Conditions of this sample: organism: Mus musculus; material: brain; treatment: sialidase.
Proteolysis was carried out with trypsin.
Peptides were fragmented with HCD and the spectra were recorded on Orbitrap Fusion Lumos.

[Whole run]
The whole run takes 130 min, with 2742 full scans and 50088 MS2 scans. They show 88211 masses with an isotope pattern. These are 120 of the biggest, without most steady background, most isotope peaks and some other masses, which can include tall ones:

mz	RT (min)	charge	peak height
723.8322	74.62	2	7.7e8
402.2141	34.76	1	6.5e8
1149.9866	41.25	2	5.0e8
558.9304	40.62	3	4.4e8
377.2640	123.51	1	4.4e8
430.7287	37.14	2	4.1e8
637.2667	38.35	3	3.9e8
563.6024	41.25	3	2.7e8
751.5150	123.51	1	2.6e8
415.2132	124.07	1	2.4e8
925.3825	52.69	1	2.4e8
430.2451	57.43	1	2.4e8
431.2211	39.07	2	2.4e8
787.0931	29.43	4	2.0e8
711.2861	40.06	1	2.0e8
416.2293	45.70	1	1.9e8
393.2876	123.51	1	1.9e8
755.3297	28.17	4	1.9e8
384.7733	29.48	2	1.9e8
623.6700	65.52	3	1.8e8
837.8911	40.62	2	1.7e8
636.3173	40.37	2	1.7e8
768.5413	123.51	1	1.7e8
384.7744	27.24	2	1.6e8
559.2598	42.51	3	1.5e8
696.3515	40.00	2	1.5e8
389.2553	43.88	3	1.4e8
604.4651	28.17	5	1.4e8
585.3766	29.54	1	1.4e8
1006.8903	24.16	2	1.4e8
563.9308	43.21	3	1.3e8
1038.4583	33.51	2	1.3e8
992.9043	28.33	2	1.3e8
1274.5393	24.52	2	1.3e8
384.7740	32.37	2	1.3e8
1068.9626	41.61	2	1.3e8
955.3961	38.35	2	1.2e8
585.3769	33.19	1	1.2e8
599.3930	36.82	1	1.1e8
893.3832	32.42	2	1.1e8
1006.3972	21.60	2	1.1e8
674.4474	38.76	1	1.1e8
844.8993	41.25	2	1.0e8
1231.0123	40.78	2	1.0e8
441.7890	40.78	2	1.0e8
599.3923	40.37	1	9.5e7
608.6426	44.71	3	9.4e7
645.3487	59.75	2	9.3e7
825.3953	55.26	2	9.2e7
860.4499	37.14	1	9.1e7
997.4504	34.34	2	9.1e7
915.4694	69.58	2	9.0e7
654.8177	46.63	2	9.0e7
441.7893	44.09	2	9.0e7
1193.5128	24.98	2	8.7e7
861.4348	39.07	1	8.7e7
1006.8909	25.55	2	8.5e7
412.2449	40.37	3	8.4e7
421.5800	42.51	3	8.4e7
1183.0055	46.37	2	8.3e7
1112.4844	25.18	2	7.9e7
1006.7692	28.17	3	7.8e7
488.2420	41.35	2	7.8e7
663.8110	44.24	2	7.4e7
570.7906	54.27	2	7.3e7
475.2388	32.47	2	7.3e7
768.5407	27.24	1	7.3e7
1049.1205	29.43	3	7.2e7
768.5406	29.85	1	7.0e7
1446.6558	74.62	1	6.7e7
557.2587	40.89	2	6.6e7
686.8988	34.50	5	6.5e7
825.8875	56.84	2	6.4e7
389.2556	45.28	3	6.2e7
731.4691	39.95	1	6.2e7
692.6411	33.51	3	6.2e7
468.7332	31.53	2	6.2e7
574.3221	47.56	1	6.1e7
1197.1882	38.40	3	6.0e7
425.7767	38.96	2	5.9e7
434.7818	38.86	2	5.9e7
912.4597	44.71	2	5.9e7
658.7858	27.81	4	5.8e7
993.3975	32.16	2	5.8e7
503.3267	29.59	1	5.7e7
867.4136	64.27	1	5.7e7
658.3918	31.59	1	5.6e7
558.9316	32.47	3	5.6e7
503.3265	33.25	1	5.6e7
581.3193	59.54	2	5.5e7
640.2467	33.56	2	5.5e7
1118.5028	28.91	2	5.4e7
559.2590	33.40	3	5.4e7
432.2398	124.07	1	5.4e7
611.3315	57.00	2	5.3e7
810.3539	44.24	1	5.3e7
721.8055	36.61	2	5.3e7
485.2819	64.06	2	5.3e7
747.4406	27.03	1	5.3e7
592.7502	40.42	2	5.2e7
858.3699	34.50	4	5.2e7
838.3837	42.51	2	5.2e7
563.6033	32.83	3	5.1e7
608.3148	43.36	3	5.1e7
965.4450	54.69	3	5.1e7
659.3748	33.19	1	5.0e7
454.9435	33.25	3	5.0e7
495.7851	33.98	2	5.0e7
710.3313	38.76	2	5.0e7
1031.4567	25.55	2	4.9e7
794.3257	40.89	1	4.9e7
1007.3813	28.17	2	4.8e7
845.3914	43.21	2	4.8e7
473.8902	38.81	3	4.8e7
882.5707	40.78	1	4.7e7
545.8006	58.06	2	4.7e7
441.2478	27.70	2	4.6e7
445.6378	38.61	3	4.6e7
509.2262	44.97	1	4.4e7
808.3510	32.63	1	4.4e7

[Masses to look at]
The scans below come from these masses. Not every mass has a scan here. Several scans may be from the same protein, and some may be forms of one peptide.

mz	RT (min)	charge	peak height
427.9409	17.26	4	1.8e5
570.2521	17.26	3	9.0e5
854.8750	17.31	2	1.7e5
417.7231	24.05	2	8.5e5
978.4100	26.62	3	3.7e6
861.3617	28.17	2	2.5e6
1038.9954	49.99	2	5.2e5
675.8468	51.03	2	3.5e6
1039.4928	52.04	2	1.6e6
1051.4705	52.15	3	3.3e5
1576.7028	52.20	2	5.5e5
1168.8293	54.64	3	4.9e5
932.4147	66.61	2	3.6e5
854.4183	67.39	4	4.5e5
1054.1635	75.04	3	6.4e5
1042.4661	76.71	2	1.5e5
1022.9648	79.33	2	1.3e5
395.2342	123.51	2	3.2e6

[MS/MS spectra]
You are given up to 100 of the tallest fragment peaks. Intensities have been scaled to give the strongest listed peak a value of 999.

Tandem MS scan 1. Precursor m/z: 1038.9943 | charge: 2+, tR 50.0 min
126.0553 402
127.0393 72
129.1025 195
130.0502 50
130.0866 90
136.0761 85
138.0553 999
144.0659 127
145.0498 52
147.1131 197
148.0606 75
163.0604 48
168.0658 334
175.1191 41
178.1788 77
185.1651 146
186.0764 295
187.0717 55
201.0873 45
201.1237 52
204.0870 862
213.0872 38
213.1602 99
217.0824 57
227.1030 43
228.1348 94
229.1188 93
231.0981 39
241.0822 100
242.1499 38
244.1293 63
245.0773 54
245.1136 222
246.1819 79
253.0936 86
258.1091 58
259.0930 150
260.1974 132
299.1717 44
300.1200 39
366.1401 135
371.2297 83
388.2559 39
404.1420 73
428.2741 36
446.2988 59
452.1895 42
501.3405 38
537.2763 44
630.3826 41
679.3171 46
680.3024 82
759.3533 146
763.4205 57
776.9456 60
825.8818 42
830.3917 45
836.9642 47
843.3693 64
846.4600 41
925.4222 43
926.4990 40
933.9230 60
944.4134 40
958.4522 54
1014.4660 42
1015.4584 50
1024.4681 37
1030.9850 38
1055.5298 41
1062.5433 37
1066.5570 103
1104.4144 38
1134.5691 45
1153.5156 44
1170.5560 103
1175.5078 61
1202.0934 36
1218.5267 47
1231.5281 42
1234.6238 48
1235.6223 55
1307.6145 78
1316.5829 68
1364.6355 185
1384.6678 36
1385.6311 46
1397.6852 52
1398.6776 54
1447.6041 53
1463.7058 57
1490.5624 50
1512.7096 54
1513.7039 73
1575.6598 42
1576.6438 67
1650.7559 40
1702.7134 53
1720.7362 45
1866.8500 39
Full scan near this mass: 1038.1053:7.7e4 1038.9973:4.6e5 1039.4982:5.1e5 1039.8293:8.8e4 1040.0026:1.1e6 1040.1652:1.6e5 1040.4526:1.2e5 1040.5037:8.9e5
Putative peptide: VQAQ[Deamidated]HDYTATDTDELQLK
Estimated probability: 25%
Fragment matches: {"129.10": "y1-H2O", "130.09": "y1-NH3", "136.08": "immonium Y", "147.11": "y1", "228.13": "b2", "260.20": "y2", "299.17": "b3", "371.23": "y3-NH3", "388.26": "y3", "501.34": "y4", "630.38": "y5", "680.30": "b6", "843.37": "b7", "846.46": "y7", "925.42": "y16^2", "944.41": "b8", "1015.46": "b9", "1062.54": "y9", "1231.53": "b11", "1234.62": "y11", "1235.62": "y11 13C", "1397.69": "y12", "1398.68": "y12 13C", "1447.60": "b13", "1512.71": "y13", "1513.70": "y13 13C", "1576.64": "b14"}

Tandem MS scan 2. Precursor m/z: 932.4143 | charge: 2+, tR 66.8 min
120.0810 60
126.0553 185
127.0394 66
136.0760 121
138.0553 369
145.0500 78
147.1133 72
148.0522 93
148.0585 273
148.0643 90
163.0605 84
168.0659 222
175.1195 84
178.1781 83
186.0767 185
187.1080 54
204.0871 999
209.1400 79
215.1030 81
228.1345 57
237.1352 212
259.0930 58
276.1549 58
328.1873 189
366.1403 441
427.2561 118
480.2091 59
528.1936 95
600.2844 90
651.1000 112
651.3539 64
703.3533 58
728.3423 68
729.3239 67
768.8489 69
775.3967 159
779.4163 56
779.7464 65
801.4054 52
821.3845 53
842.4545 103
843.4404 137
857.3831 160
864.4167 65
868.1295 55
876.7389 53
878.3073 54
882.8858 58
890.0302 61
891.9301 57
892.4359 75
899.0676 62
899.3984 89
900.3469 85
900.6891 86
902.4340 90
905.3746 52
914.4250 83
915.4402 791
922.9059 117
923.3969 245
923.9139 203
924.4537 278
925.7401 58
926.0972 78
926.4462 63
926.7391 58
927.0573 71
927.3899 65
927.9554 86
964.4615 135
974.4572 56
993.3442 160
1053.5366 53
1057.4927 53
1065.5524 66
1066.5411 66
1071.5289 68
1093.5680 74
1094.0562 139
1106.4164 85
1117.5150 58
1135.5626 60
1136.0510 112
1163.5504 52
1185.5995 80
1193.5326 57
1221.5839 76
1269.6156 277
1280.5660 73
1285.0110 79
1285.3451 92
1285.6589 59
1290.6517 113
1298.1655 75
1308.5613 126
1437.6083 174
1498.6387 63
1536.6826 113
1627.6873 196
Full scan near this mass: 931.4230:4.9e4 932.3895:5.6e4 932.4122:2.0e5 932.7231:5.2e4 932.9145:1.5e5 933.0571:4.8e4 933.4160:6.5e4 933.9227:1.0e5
Putative peptide: HVQ[Deamidated]SMYEEAYSDYLK
Estimated probability: 35%
Fragment matches: {"136.08": "immonium Y", "147.11": "y1", "209.14": "a2", "237.14": "b2", "923.40": "precursor-H2O^2", "1117.52": "y9", "1280.57": "y10", "1498.64": "y12", "1627.69": "y13"}

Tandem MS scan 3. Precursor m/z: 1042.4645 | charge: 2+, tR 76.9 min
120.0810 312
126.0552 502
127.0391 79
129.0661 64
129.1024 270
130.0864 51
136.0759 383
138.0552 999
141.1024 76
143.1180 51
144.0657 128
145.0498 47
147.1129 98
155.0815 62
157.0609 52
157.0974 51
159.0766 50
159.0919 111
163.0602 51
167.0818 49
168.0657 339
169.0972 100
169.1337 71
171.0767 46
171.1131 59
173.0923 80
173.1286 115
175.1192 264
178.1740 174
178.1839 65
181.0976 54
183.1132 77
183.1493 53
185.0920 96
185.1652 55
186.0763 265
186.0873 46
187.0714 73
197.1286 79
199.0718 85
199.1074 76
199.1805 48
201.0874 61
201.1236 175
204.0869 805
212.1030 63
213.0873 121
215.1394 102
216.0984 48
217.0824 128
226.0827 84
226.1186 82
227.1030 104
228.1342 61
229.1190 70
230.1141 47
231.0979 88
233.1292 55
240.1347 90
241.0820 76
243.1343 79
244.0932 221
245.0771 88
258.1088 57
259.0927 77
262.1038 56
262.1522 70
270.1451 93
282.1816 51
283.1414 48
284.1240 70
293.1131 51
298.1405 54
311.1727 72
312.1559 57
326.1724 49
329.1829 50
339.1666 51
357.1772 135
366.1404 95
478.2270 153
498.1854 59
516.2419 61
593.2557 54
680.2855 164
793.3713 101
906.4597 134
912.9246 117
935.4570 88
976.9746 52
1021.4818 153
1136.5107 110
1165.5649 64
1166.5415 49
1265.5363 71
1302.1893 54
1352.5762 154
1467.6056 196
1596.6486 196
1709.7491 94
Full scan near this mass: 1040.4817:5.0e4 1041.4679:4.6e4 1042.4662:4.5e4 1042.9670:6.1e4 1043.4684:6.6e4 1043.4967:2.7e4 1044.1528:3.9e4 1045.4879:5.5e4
Putative peptide: SSSLLEDSEDDLLSDSESR
Estimated probability: 99%
Fragment matches: {"157.06": "b2-H2O", "175.12": "y1", "244.09": "b3-H2O", "262.10": "b3", "262.15": "y2", "357.18": "b4-H2O", "478.23": "y4", "593.26": "y5", "680.29": "y6", "793.37": "y7", "906.46": "y8", "1021.48": "y9", "1136.51": "y10", "1265.54": "y11", "1352.58": "y12", "1467.61": "y13", "1596.65": "y14", "1709.75": "y15"}

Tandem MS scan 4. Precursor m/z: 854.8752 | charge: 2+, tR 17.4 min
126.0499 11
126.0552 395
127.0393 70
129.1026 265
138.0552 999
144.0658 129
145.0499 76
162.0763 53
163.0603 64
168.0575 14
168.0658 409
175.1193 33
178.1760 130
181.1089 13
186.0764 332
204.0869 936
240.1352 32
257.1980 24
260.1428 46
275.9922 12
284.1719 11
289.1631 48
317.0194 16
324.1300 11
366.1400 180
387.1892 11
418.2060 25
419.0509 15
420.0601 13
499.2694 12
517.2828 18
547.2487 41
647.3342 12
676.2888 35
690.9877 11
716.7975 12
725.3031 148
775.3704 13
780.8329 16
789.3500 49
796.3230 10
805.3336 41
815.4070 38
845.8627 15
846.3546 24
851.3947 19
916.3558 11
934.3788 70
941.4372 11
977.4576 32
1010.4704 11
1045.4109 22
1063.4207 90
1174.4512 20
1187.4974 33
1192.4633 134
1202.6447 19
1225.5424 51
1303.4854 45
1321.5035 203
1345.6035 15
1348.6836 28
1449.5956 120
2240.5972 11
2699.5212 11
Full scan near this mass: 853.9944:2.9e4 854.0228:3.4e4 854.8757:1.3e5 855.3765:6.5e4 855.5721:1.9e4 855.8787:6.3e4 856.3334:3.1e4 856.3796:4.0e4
Putative peptide: MKKEEEEEEEENR
Estimated probability: 99%
Fragment matches: {"175.12": "y1", "260.14": "b2", "289.16": "y2", "387.19": "internal KEE", "418.21": "y3", "499.27": "b4-H2O", "517.28": "b4", "547.25": "y4", "676.29": "y5", "716.80": "y11-NH3^2", "725.30": "y11^2", "775.37": "b6", "780.83": "y12-NH3^2", "789.35": "y12^2", "805.33": "y6", "845.86": "precursor-H2O^2", "846.35": "precursor-NH3^2", "916.36": "y7-H2O", "934.38": "y7", "1045.41": "y8-H2O", "1063.42": "y8", "1174.45": "y9-H2O", "1192.46": "y9", "1303.49": "y10-H2O", "1321.50": "y10", "1449.60": "y11"}

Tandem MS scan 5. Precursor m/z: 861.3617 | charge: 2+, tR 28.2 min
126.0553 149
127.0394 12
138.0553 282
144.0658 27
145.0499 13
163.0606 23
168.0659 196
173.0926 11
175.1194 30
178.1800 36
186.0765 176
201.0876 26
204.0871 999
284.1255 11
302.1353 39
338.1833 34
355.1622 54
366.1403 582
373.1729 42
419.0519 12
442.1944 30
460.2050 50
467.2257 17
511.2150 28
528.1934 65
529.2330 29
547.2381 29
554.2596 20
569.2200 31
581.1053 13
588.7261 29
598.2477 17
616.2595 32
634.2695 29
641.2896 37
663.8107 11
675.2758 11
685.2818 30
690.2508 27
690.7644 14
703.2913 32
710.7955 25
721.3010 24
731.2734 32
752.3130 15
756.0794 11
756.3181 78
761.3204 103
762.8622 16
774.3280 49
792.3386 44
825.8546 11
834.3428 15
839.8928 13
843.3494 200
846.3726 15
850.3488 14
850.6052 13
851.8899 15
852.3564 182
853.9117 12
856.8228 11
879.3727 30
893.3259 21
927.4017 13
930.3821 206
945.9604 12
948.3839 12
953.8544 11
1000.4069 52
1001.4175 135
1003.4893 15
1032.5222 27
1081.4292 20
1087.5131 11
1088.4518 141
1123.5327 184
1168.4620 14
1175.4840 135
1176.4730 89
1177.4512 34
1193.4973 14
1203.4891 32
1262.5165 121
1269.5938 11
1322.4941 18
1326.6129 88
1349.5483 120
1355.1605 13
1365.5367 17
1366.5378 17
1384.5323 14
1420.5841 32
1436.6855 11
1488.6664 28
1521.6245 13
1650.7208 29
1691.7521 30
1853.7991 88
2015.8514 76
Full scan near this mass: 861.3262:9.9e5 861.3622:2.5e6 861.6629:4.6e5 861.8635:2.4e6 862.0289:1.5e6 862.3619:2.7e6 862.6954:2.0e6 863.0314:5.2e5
Putative peptide: AETASSSSASSDSSQ[Deamidated]YR
Estimated probability: 99%
Fragment matches: {"173.09": "a2", "175.12": "y1", "201.09": "b2", "284.13": "b3-H2O", "302.14": "b3", "338.18": "y2", "355.16": "b4-H2O", "373.17": "b4", "442.19": "b5-H2O", "460.21": "b5", "467.23": "y3", "547.24": "b6", "554.26": "y4", "616.26": "b7-H2O", "634.27": "b7", "641.29": "y5", "675.28": "y13^2", "703.29": "b8-H2O", "710.80": "y14^2", "721.30": "b8", "752.31": "y15-H2O^2", "756.32": "y6", "761.32": "y15^2", "774.33": "b9-H2O", "792.34": "b9", "843.35": "y7", "852.36": "precursor-H2O^2", "879.37": "b10", "930.38": "y8", "948.38": "b11-H2O", "1001.42": "y9", "1081.43": "b12", "1088.45": "y10", "1168.46": "b13", "1175.48": "y11", "1262.52": "y12", "1349.55": "y13", "1366.54": "b15-H2O", "1384.53": "b15", "1420.58": "y14", "1521.62": "y15"}

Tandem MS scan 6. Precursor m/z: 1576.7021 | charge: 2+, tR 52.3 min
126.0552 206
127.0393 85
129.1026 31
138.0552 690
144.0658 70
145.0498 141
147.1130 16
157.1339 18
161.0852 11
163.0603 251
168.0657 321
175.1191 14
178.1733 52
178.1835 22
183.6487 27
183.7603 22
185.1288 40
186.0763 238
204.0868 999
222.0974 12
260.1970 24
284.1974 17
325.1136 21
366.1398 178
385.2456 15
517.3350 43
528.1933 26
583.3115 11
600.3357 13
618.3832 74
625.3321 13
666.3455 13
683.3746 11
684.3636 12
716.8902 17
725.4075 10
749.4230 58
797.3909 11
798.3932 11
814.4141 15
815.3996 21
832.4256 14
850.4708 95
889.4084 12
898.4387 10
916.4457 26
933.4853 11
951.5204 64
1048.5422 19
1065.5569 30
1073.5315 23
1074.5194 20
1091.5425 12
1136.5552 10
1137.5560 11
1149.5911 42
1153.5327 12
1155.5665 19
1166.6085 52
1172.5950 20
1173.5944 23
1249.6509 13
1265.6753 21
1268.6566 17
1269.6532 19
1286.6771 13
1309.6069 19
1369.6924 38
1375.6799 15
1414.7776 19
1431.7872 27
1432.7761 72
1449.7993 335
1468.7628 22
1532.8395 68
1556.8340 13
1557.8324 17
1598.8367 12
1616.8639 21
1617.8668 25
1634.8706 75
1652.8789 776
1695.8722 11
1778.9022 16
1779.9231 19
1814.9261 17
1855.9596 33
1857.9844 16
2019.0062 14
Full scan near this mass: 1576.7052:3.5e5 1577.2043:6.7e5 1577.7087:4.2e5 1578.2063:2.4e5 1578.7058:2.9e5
Putative peptide: LAVTN[Glycan:HexNAc2Hex8]TTMTGTVLK
Estimated probability: 90%
Fragment matches: {"129.10": "y1-H2O", "138.06": "HexNAc fragment oxonium", "144.07": "HexNAc fragment oxonium", "147.11": "y1", "157.13": "a2", "168.07": "HexNAc-2H2O oxonium", "185.13": "b2", "186.08": "HexNAc-H2O oxonium", "204.09": "HexNAc oxonium", "260.20": "y2", "284.20": "b3", "366.14": "HexHexNAc oxonium", "385.25": "b4", "517.34": "y5", "528.19": "Hex2HexNAc oxonium", "583.31": "b6-NH3", "600.34": "b6", "618.38": "y6", "683.37": "b7-H2O", "684.36": "b7-NH3", "725.41": "Y0^2", "749.42": "y7", "814.41": "b8-H2O", "815.40": "b8-NH3", "832.43": "b8", "850.47": "y8", "916.45": "b9-NH3", "951.52": "y9", "1048.54": "y10-NH3", "1065.56": "y10", "1073.53": "b11-H2O", "1074.52": "b11-NH3", "1091.54": "b11", "1149.59": "y11-NH3", "1166.61": "y11", "1172.60": "b12-H2O", "1173.59": "b12-NH3", "1265.68": "y12", "1286.68": "b13-NH3", "1449.80": "Y0", "1652.88": "Y1", "1855.96": "Y2"}

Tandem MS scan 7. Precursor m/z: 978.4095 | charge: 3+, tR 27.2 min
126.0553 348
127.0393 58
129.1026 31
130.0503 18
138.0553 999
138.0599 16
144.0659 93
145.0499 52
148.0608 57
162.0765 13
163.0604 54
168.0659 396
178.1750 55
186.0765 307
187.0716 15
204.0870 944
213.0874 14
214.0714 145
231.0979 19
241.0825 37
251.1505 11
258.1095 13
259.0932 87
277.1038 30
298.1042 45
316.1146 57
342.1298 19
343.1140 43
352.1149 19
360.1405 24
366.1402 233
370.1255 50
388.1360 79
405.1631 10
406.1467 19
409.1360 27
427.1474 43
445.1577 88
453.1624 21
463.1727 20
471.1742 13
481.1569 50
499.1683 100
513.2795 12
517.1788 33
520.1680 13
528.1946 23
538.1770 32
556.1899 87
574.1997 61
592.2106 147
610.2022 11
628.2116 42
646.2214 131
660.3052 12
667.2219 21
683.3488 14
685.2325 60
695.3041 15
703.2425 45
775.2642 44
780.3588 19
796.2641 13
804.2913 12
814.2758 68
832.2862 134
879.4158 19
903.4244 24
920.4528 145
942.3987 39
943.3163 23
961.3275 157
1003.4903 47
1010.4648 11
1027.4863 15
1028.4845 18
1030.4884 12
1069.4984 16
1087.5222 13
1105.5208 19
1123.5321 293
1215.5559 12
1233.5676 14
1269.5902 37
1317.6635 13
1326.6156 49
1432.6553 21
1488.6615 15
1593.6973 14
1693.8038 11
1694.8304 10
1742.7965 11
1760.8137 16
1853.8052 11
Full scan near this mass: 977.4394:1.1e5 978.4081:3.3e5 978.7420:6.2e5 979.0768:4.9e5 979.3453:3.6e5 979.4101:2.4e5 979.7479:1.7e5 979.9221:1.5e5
Putative peptide: EEEEEEEENRM[Oxidation]SEEAEKQYQQN[Deamidated]K isolated at M+1
Estimated probability: 25%
Alternative assignments: EEEEEEEEN[Deamidated]RM[Oxidation]SEEAEKQYQQNK isolated at M+1 (10%); EEEEEEEENRM[Oxidation]SEEAEKQYQQNK isolated at M+2 (10%); EEEEEEEENRM[Oxidation]SEEAEKQYQ[Deamidated]QNK isolated at M+1 (5%)
Fragment matches, assuming the first: {"129.10": "y1-H2O", "231.10": "a2", "241.08": "b2-H2O", "259.09": "b2", "360.14": "a3", "370.13": "b3-H2O", "388.14": "b3", "499.17": "b4-H2O", "517.18": "b4", "628.21": "b5-H2O", "646.22": "b5", "775.26": "b6", "920.45": "y7-NH3"}

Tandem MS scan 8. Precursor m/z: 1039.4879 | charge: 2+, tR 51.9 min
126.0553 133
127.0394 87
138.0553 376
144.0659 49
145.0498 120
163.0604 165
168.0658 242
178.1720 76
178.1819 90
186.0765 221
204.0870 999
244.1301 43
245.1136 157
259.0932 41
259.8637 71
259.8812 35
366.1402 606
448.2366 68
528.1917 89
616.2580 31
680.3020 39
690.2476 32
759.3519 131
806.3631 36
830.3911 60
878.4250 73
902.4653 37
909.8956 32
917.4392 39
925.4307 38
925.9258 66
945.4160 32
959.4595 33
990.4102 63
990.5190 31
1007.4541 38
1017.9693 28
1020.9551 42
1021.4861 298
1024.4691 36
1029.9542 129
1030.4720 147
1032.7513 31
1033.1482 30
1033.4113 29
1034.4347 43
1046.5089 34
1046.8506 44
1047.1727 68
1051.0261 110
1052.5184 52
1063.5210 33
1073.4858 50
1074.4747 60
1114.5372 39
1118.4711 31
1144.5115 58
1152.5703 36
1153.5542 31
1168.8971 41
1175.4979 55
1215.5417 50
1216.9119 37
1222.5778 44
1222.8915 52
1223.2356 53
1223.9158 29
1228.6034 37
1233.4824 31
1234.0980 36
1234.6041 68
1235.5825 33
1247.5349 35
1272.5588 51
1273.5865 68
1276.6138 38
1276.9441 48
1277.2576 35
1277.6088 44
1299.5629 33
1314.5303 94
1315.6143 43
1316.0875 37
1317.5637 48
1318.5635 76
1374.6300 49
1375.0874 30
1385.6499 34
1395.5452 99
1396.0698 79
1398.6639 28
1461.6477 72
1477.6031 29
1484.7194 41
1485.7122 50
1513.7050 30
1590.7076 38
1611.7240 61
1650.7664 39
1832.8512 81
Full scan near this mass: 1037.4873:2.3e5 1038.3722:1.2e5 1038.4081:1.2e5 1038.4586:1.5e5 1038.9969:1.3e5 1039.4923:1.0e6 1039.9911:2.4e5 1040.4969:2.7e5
Putative peptide: M[Oxidation]ASAGSTARRAGSGSWHSER
Estimated probability: 20%
Alternative assignments: VQ[Deamidated]AQHDYTATDTDELQ[Deamidated]LK (15%); VQAQ[Deamidated]HDYTATDTDELQ[Deamidated]LK (15%)
Fragment matches, assuming the first: {"878.43": "y17-NH3^2", "945.42": "y8", "1030.47": "precursor-H2O^2", "1073.49": "y10", "1277.61": "b14"}

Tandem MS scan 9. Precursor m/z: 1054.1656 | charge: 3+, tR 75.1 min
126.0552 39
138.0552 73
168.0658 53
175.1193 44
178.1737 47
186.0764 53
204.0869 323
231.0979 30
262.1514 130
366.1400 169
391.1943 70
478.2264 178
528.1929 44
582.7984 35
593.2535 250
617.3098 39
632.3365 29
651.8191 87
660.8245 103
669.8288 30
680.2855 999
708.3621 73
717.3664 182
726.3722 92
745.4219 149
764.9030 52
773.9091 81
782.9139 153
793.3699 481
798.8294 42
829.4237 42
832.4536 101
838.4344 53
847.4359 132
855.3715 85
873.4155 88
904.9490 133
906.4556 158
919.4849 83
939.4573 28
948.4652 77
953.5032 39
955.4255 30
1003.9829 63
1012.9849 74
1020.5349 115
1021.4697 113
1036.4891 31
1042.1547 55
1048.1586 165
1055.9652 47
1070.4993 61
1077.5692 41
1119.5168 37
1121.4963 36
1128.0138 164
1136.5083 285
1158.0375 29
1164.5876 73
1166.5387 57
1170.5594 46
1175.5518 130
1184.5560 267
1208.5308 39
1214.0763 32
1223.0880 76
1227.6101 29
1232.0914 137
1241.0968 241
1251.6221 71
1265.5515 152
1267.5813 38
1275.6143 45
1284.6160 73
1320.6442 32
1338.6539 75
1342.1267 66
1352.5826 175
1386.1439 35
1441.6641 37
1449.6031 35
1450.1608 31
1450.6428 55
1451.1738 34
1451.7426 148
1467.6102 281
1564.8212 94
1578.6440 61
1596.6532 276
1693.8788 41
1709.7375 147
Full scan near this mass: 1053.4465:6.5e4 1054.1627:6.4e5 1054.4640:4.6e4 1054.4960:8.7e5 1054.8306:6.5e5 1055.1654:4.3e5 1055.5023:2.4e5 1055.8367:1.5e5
Relative to scan 3, this peptide measures about 1076.56 Da heavier. Recurring here: scan 3's y7, y8, y10, y11, y12, y13, y14 and y15. Shifted by that mass: that scan's b3 to 1338.65 (b14 here).
Putative peptide: RLSTSSLSSTGSSSLLEDSEDDLLSDSESR
Estimated probability: 99%
Fragment matches: {"175.12": "y1", "262.15": "y2", "391.19": "y3", "478.23": "y4", "582.80": "b12^2", "593.25": "y5", "617.31": "b13-H2O^2", "632.34": "b6", "660.82": "b14-H2O^2", "669.83": "b14^2", "680.29": "y6", "717.37": "b15-H2O^2", "726.37": "b15^2", "745.42": "b7", "773.91": "b16-H2O^2", "782.91": "b16^2", "793.37": "y7", "798.83": "y14^2", "832.45": "b8", "838.43": "b17-H2O^2", "847.44": "b17^2", "855.37": "y15^2", "904.95": "b18^2", "906.46": "y8", "919.48": "b9", "939.46": "b19-H2O^2", "948.47": "b19^2", "955.43": "y17^2", "1003.98": "b20-H2O^2", "1012.98": "b20^2", "1020.53": "b10", "1048.16": "precursor-H2O^3", "1070.50": "b21^2", "1121.50": "y21^2", "1128.01": "b22^2", "1136.51": "y10", "1164.59": "b12", "1175.55": "b23-H2O^2", "1184.56": "b23^2", "1208.53": "y23^2", "1232.09": "b24-H2O^2", "1241.10": "b24^2", "1251.62": "b13", "1265.55": "y11", "1275.61": "b25-H2O^2", "1284.62": "b25^2", "1320.64": "b14-H2O", "1338.65": "b14", "1342.13": "b26^2", "1352.58": "y12", "1441.66": "b28-NH3^2", "1449.60": "y13-H2O", "1450.16": "b28^2", "1451.74": "b15", "1467.61": "y13", "1564.82": "b16", "1578.64": "y14-H2O", "1596.65": "y14", "1709.74": "y15"}

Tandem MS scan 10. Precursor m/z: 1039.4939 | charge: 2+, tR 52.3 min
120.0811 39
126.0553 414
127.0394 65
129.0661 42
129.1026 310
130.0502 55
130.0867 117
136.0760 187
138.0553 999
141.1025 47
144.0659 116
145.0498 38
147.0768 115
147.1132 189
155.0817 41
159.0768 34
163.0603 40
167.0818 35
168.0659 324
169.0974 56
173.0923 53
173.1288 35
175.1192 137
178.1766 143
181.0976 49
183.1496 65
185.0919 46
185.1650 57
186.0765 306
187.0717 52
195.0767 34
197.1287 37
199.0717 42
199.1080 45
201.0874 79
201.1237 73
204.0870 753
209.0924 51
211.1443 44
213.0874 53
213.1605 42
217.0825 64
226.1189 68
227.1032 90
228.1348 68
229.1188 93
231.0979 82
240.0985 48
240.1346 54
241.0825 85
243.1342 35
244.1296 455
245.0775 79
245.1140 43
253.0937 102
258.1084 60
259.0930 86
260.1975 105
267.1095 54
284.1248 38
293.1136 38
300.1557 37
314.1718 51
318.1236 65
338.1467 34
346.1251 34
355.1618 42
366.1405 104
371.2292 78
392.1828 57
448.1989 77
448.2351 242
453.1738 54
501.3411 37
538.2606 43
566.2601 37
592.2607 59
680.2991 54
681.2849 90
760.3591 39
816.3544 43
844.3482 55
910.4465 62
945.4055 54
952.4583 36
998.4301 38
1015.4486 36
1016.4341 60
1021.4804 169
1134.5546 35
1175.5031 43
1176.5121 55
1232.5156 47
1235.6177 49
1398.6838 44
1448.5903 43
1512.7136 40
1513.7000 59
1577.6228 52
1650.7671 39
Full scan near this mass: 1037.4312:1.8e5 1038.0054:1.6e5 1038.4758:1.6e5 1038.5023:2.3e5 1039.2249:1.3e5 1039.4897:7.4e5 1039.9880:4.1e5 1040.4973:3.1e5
Putative peptide: VQ[Deamidated]AQ[Deamidated]HDYTATDTDELQLK
Estimated probability: 90%
Fragment matches: {"129.10": "y1-H2O", "130.09": "y1-NH3", "136.08": "immonium Y", "147.11": "y1", "201.12": "a2", "229.12": "b2", "260.20": "y2", "300.16": "b3", "371.23": "y3-NH3", "501.34": "y4", "538.26": "a5", "566.26": "b5", "681.28": "b6", "816.35": "a7", "844.35": "b7", "945.41": "b8", "998.43": "b9-H2O", "1016.43": "b9", "1232.52": "b11", "1448.59": "b13", "1512.71": "y13", "1577.62": "b14"}

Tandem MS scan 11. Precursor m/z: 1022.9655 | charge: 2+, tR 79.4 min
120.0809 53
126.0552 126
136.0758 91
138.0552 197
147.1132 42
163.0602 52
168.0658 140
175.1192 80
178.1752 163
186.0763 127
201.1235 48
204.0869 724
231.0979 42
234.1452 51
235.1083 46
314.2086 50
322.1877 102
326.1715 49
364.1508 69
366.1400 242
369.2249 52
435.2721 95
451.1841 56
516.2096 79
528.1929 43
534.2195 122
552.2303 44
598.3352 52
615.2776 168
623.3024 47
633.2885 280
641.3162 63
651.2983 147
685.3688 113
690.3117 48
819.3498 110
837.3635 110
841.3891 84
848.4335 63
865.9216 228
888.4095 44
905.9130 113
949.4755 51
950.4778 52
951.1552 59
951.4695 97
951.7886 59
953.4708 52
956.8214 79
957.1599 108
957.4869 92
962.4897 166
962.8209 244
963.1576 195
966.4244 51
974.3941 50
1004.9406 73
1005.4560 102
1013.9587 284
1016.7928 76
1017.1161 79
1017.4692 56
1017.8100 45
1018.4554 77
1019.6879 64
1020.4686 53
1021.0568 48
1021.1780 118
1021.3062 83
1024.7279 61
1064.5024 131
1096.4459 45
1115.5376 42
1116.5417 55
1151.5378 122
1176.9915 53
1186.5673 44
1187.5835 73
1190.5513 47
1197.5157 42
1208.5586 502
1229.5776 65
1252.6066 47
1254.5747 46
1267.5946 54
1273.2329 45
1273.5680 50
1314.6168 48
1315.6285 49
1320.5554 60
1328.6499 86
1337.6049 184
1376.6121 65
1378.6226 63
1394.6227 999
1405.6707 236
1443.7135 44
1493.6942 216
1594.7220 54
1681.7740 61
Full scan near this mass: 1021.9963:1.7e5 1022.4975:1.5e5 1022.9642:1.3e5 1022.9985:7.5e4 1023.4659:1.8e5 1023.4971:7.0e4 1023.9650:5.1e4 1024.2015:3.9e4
Putative peptide: SFESTVGQ[Deamidated]GSDTYSYIFR
Estimated probability: 99%
Fragment matches: {"120.08": "immonium F", "136.08": "immonium Y", "175.12": "y1", "201.12": "internal TV", "235.11": "b2", "322.19": "y2", "364.15": "b3", "435.27": "y3", "451.18": "b4", "534.22": "b5-H2O", "552.23": "b5", "598.34": "y4", "623.30": "a6", "633.29": "b6-H2O", "651.30": "b6", "685.37": "y5", "690.31": "b7-H2O", "819.35": "b8-H2O", "837.36": "b8", "841.39": "y15^2", "848.43": "y6", "905.91": "y16^2", "949.48": "y7", "950.48": "y7 13C", "1013.96": "precursor-H2O^2", "1064.50": "y8", "1096.45": "b11", "1151.54": "y9", "1190.55": "y10-H2O", "1208.56": "y10", "1337.60": "y11", "1376.61": "y12-H2O", "1394.62": "y12", "1493.69": "y13", "1681.77": "y15"}

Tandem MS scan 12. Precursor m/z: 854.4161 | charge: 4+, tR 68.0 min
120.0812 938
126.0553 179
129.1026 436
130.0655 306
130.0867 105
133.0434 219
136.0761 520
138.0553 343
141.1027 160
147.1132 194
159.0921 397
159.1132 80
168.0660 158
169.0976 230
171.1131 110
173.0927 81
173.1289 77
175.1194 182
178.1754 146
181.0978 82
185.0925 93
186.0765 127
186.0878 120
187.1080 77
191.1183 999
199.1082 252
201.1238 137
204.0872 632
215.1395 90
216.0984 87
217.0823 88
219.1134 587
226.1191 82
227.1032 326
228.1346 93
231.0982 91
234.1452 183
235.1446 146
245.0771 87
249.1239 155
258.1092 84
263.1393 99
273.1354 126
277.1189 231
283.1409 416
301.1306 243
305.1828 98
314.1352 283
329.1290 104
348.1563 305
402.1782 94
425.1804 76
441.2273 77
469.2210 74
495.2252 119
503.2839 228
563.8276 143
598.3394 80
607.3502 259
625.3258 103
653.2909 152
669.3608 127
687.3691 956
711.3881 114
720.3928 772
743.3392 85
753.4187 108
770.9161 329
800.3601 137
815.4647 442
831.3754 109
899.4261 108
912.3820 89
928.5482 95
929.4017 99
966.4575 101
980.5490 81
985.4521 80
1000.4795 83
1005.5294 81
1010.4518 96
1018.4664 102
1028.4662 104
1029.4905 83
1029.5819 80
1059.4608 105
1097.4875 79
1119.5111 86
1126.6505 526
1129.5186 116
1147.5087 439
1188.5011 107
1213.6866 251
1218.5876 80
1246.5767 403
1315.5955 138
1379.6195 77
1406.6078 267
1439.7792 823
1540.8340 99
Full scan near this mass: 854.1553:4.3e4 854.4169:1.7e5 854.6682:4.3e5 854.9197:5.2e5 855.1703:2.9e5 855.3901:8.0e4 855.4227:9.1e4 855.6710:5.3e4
Putative peptide: AFQ[Deamidated]FVETHGEVC[Carbamidomethyl]PANWTPESPTIKPSPTASK
Estimated probability: 99%
Fragment matches: {"120.08": "immonium F", "129.10": "y1-H2O", "130.09": "y1-NH3", "133.04": "immonium C(cam)", "141.10": "internal PA-CO", "147.11": "y1", "159.09": "immonium W", "169.10": "internal PA", "171.11": "internal TP-CO", "173.09": "internal TA", "181.10": "internal TP-H2O", "185.09": "internal SP", "186.09": "internal AN", "191.12": "a2", "199.11": "internal TP", "215.14": "internal TI", "217.08": "internal ES", "219.11": "b2", "227.10": "internal PE", "231.10": "internal ET", "234.15": "y2", "249.12": "internal FQ[Deamidated]-CO", "273.14": "internal NW-CO", "277.12": "internal FQ[Deamidated]", "283.14": "internal PAN", "301.13": "internal NW", "305.18": "y3", "314.14": "internal PES", "329.13": "internal C[Carbamidomethyl]PA", "348.16": "b3", "402.18": "internal NWT", "425.18": "internal ETHG", "469.22": "internal PANW", "495.23": "b4", "503.28": "y5", "563.83": "y11^2", "598.34": "y12-H2O^2", "607.35": "y12^2", "669.36": "y7-H2O", "687.37": "y7", "711.39": "y14-H2O^2", "720.39": "y14^2", "770.92": "y15^2", "815.46": "y8", "928.55": "y9", "929.40": "b16-NH3^2", "1018.47": "b9", "1119.51": "a10", "1126.65": "y11", "1147.51": "b10", "1213.69": "y12", "1218.59": "a11", "1246.58": "b11", "1406.61": "b12", "1439.78": "y14", "1540.83": "y15"}

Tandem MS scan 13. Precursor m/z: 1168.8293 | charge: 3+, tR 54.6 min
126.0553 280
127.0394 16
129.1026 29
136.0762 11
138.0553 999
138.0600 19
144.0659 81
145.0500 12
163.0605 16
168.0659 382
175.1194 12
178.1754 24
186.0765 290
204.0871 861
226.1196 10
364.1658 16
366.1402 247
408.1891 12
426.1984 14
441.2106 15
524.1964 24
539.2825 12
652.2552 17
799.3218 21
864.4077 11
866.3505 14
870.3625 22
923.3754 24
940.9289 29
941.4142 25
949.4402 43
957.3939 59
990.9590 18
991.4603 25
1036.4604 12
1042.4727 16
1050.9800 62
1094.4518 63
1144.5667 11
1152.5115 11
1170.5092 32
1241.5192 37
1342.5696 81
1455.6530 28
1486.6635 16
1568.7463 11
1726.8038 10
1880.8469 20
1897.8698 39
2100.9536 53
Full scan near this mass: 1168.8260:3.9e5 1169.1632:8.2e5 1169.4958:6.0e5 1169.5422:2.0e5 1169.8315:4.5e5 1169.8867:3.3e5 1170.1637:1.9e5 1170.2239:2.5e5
Putative peptide: GNGTLITFHSAFQC[Carbamidomethyl]C[Carbamidomethyl]GK, glycosylated (about 1607 Da of glycan, composition uncertain)
Estimated probability: 90%
Fragment matches: {"129.10": "y1-H2O", "138.06": "HexNAc fragment oxonium", "144.07": "HexNAc fragment oxonium", "168.07": "HexNAc-2H2O oxonium", "186.08": "HexNAc-H2O oxonium", "204.09": "HexNAc oxonium", "364.17": "y3", "366.14": "HexHexNAc oxonium", "426.20": "b5-NH3", "524.20": "y4", "539.28": "b6-NH3", "652.26": "y5", "799.32": "y6", "870.36": "y7", "949.44": "Y0^2", "957.39": "y8", "1050.98": "Y1^2", "1094.45": "y9", "1152.51": "Y2^2", "1241.52": "y10", "1342.57": "y11", "1455.65": "y12", "1568.75": "y13", "1726.80": "y15", "1897.87": "Y0", "2100.95": "Y1"}

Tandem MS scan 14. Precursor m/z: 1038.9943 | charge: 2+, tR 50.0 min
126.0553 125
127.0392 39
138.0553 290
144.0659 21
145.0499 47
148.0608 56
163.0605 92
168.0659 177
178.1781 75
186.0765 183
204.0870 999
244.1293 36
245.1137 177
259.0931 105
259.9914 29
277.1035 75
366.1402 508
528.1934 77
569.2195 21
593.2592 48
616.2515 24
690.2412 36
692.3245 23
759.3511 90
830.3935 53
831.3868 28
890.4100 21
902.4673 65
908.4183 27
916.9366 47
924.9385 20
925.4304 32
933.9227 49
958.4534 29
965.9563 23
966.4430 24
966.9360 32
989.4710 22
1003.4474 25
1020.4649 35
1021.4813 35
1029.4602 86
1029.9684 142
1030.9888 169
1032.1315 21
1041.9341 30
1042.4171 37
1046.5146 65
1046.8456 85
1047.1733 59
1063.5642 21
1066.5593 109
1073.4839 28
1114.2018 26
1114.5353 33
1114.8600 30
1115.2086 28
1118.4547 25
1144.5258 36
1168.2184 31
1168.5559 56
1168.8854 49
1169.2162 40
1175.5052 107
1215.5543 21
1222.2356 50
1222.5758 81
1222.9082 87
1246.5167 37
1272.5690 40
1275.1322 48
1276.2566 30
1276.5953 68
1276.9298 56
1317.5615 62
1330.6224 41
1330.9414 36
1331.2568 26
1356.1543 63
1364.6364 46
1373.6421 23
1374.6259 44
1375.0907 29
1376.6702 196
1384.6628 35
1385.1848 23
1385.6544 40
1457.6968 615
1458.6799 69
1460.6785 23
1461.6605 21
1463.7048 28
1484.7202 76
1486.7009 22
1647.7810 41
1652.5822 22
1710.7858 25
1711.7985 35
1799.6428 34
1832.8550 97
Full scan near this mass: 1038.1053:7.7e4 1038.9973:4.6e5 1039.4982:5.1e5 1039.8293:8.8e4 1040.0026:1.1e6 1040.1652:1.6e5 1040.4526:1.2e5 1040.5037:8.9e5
Putative peptide: not identified

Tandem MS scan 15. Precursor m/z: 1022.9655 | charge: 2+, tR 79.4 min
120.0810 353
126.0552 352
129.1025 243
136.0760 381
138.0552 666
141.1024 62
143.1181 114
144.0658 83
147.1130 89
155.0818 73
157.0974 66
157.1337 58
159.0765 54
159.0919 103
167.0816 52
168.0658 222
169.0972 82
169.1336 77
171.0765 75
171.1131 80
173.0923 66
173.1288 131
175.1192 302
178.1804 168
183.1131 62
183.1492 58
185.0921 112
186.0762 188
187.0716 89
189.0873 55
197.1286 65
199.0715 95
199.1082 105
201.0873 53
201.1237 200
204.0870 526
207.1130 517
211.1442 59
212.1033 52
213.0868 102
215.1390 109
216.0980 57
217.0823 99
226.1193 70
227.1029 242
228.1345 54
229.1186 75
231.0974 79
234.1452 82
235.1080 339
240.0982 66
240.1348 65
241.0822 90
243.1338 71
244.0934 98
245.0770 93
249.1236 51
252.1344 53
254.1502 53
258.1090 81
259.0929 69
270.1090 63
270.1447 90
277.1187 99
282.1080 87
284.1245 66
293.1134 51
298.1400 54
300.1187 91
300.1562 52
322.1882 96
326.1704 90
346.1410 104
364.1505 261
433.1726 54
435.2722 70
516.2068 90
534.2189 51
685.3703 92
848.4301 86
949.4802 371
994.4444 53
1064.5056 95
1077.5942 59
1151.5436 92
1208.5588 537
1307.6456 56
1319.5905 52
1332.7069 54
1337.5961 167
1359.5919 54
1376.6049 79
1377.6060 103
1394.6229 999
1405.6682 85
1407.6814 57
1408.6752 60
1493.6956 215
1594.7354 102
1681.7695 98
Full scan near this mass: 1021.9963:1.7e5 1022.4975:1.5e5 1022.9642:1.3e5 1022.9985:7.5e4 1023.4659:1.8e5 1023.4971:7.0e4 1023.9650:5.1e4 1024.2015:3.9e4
The same precursor as scan 11 and at about the same time. Recurring here: that scan's y7, y8, y9, y10, y11, y12, y13 and y15.
Putative peptide: SFESTVGQ[Deamidated]GSDTYSYIFR
Estimated probability: 99%
Fragment matches: {"120.08": "immonium F", "129.10": "internal VG-CO", "136.08": "immonium Y", "157.10": "internal VG", "159.08": "internal GQ[Deamidated]-CO", "171.08": "internal ST-H2O", "173.13": "internal TV-CO", "175.12": "y1", "183.11": "internal TV-H2O", "187.07": "internal GQ[Deamidated]", "189.09": "internal ST", "199.07": "internal ES-H2O", "201.12": "internal TV", "207.11": "a2", "217.08": "internal ES", "235.11": "b2", "244.09": "internal GQ[Deamidated]G", "249.12": "internal FE-CO", "277.12": "internal FE", "322.19": "y2", "346.14": "b3-H2O", "364.15": "b3", "433.17": "b4-H2O", "435.27": "y3", "534.22": "b5-H2O", "685.37": "y5", "848.43": "y6", "949.48": "y7", "1064.51": "y8", "1151.54": "y9", "1208.56": "y10", "1319.59": "y11-H2O", "1337.60": "y11", "1376.60": "y12-H2O", "1377.61": "y12-NH3", "1394.62": "y12", "1493.70": "y13", "1594.74": "y14", "1681.77": "y15"}

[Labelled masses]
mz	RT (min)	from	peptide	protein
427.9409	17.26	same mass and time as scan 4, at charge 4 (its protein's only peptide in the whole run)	MKKEEEEEEEENR	FAM177A1 (rests on one peptide)
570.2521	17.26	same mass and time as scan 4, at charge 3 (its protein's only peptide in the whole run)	MKKEEEEEEEENR	FAM177A1 (rests on one peptide)
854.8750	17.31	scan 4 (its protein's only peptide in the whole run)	MKKEEEEEEEENR	FAM177A1 (rests on one peptide)
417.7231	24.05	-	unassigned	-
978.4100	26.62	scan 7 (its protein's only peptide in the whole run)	EEEEEEEENRM[Oxidation]SEEAEKQYQQN[Deamidated]K isolated at M+1 (only a guess)	FAM177A1, if the peptide is right (rests on one peptide)
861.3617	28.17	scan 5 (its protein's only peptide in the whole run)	AETASSSSASSDSSQ[Deamidated]YR	Plppr3 (rests on one peptide)
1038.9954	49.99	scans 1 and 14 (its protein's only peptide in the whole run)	VQAQ[Deamidated]HDYTATDTDELQLK (only a guess)	Bin1, if the peptide is right (rests on one peptide)
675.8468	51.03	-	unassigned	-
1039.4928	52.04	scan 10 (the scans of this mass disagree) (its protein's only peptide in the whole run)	VQ[Deamidated]AQ[Deamidated]HDYTATDTDELQLK	Bin1 (rests on one peptide)
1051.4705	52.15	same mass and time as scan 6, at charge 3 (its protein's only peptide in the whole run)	LAVTN[Glycan:HexNAc2Hex8]TTMTGTVLK	Stim1 (rests on one peptide)
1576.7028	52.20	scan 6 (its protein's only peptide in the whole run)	LAVTN[Glycan:HexNAc2Hex8]TTMTGTVLK	Stim1 (rests on one peptide)
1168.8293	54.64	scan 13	GNGTLITFHSAFQC[Carbamidomethyl]C[Carbamidomethyl]GK carrying about 1607 Da of N-glycan of unsettled composition	Tspan2
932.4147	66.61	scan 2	HVQ[Deamidated]SMYEEAYSDYLK (only a guess)	Tspan2, if the peptide is right
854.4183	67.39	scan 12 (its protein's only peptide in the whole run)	AFQ[Deamidated]FVETHGEVC[Carbamidomethyl]PANWTPESPTIKPSPTASK	Prdx3 (rests on one peptide)
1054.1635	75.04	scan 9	RLSTSSLSSTGSSSLLEDSEDDLLSDSESR	Itpka
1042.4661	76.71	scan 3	SSSLLEDSEDDLLSDSESR	Itpka
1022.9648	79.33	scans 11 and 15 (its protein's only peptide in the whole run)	SFESTVGQ[Deamidated]GSDTYSYIFR	M6pr (rests on one peptide)
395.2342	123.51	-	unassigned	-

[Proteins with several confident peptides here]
- Scans 3 and 9: 2 peptides of Inositol-trisphosphate 3-kinase A (Itpka, Q8R071). These scans cover residues 117-146 of its 459 residues.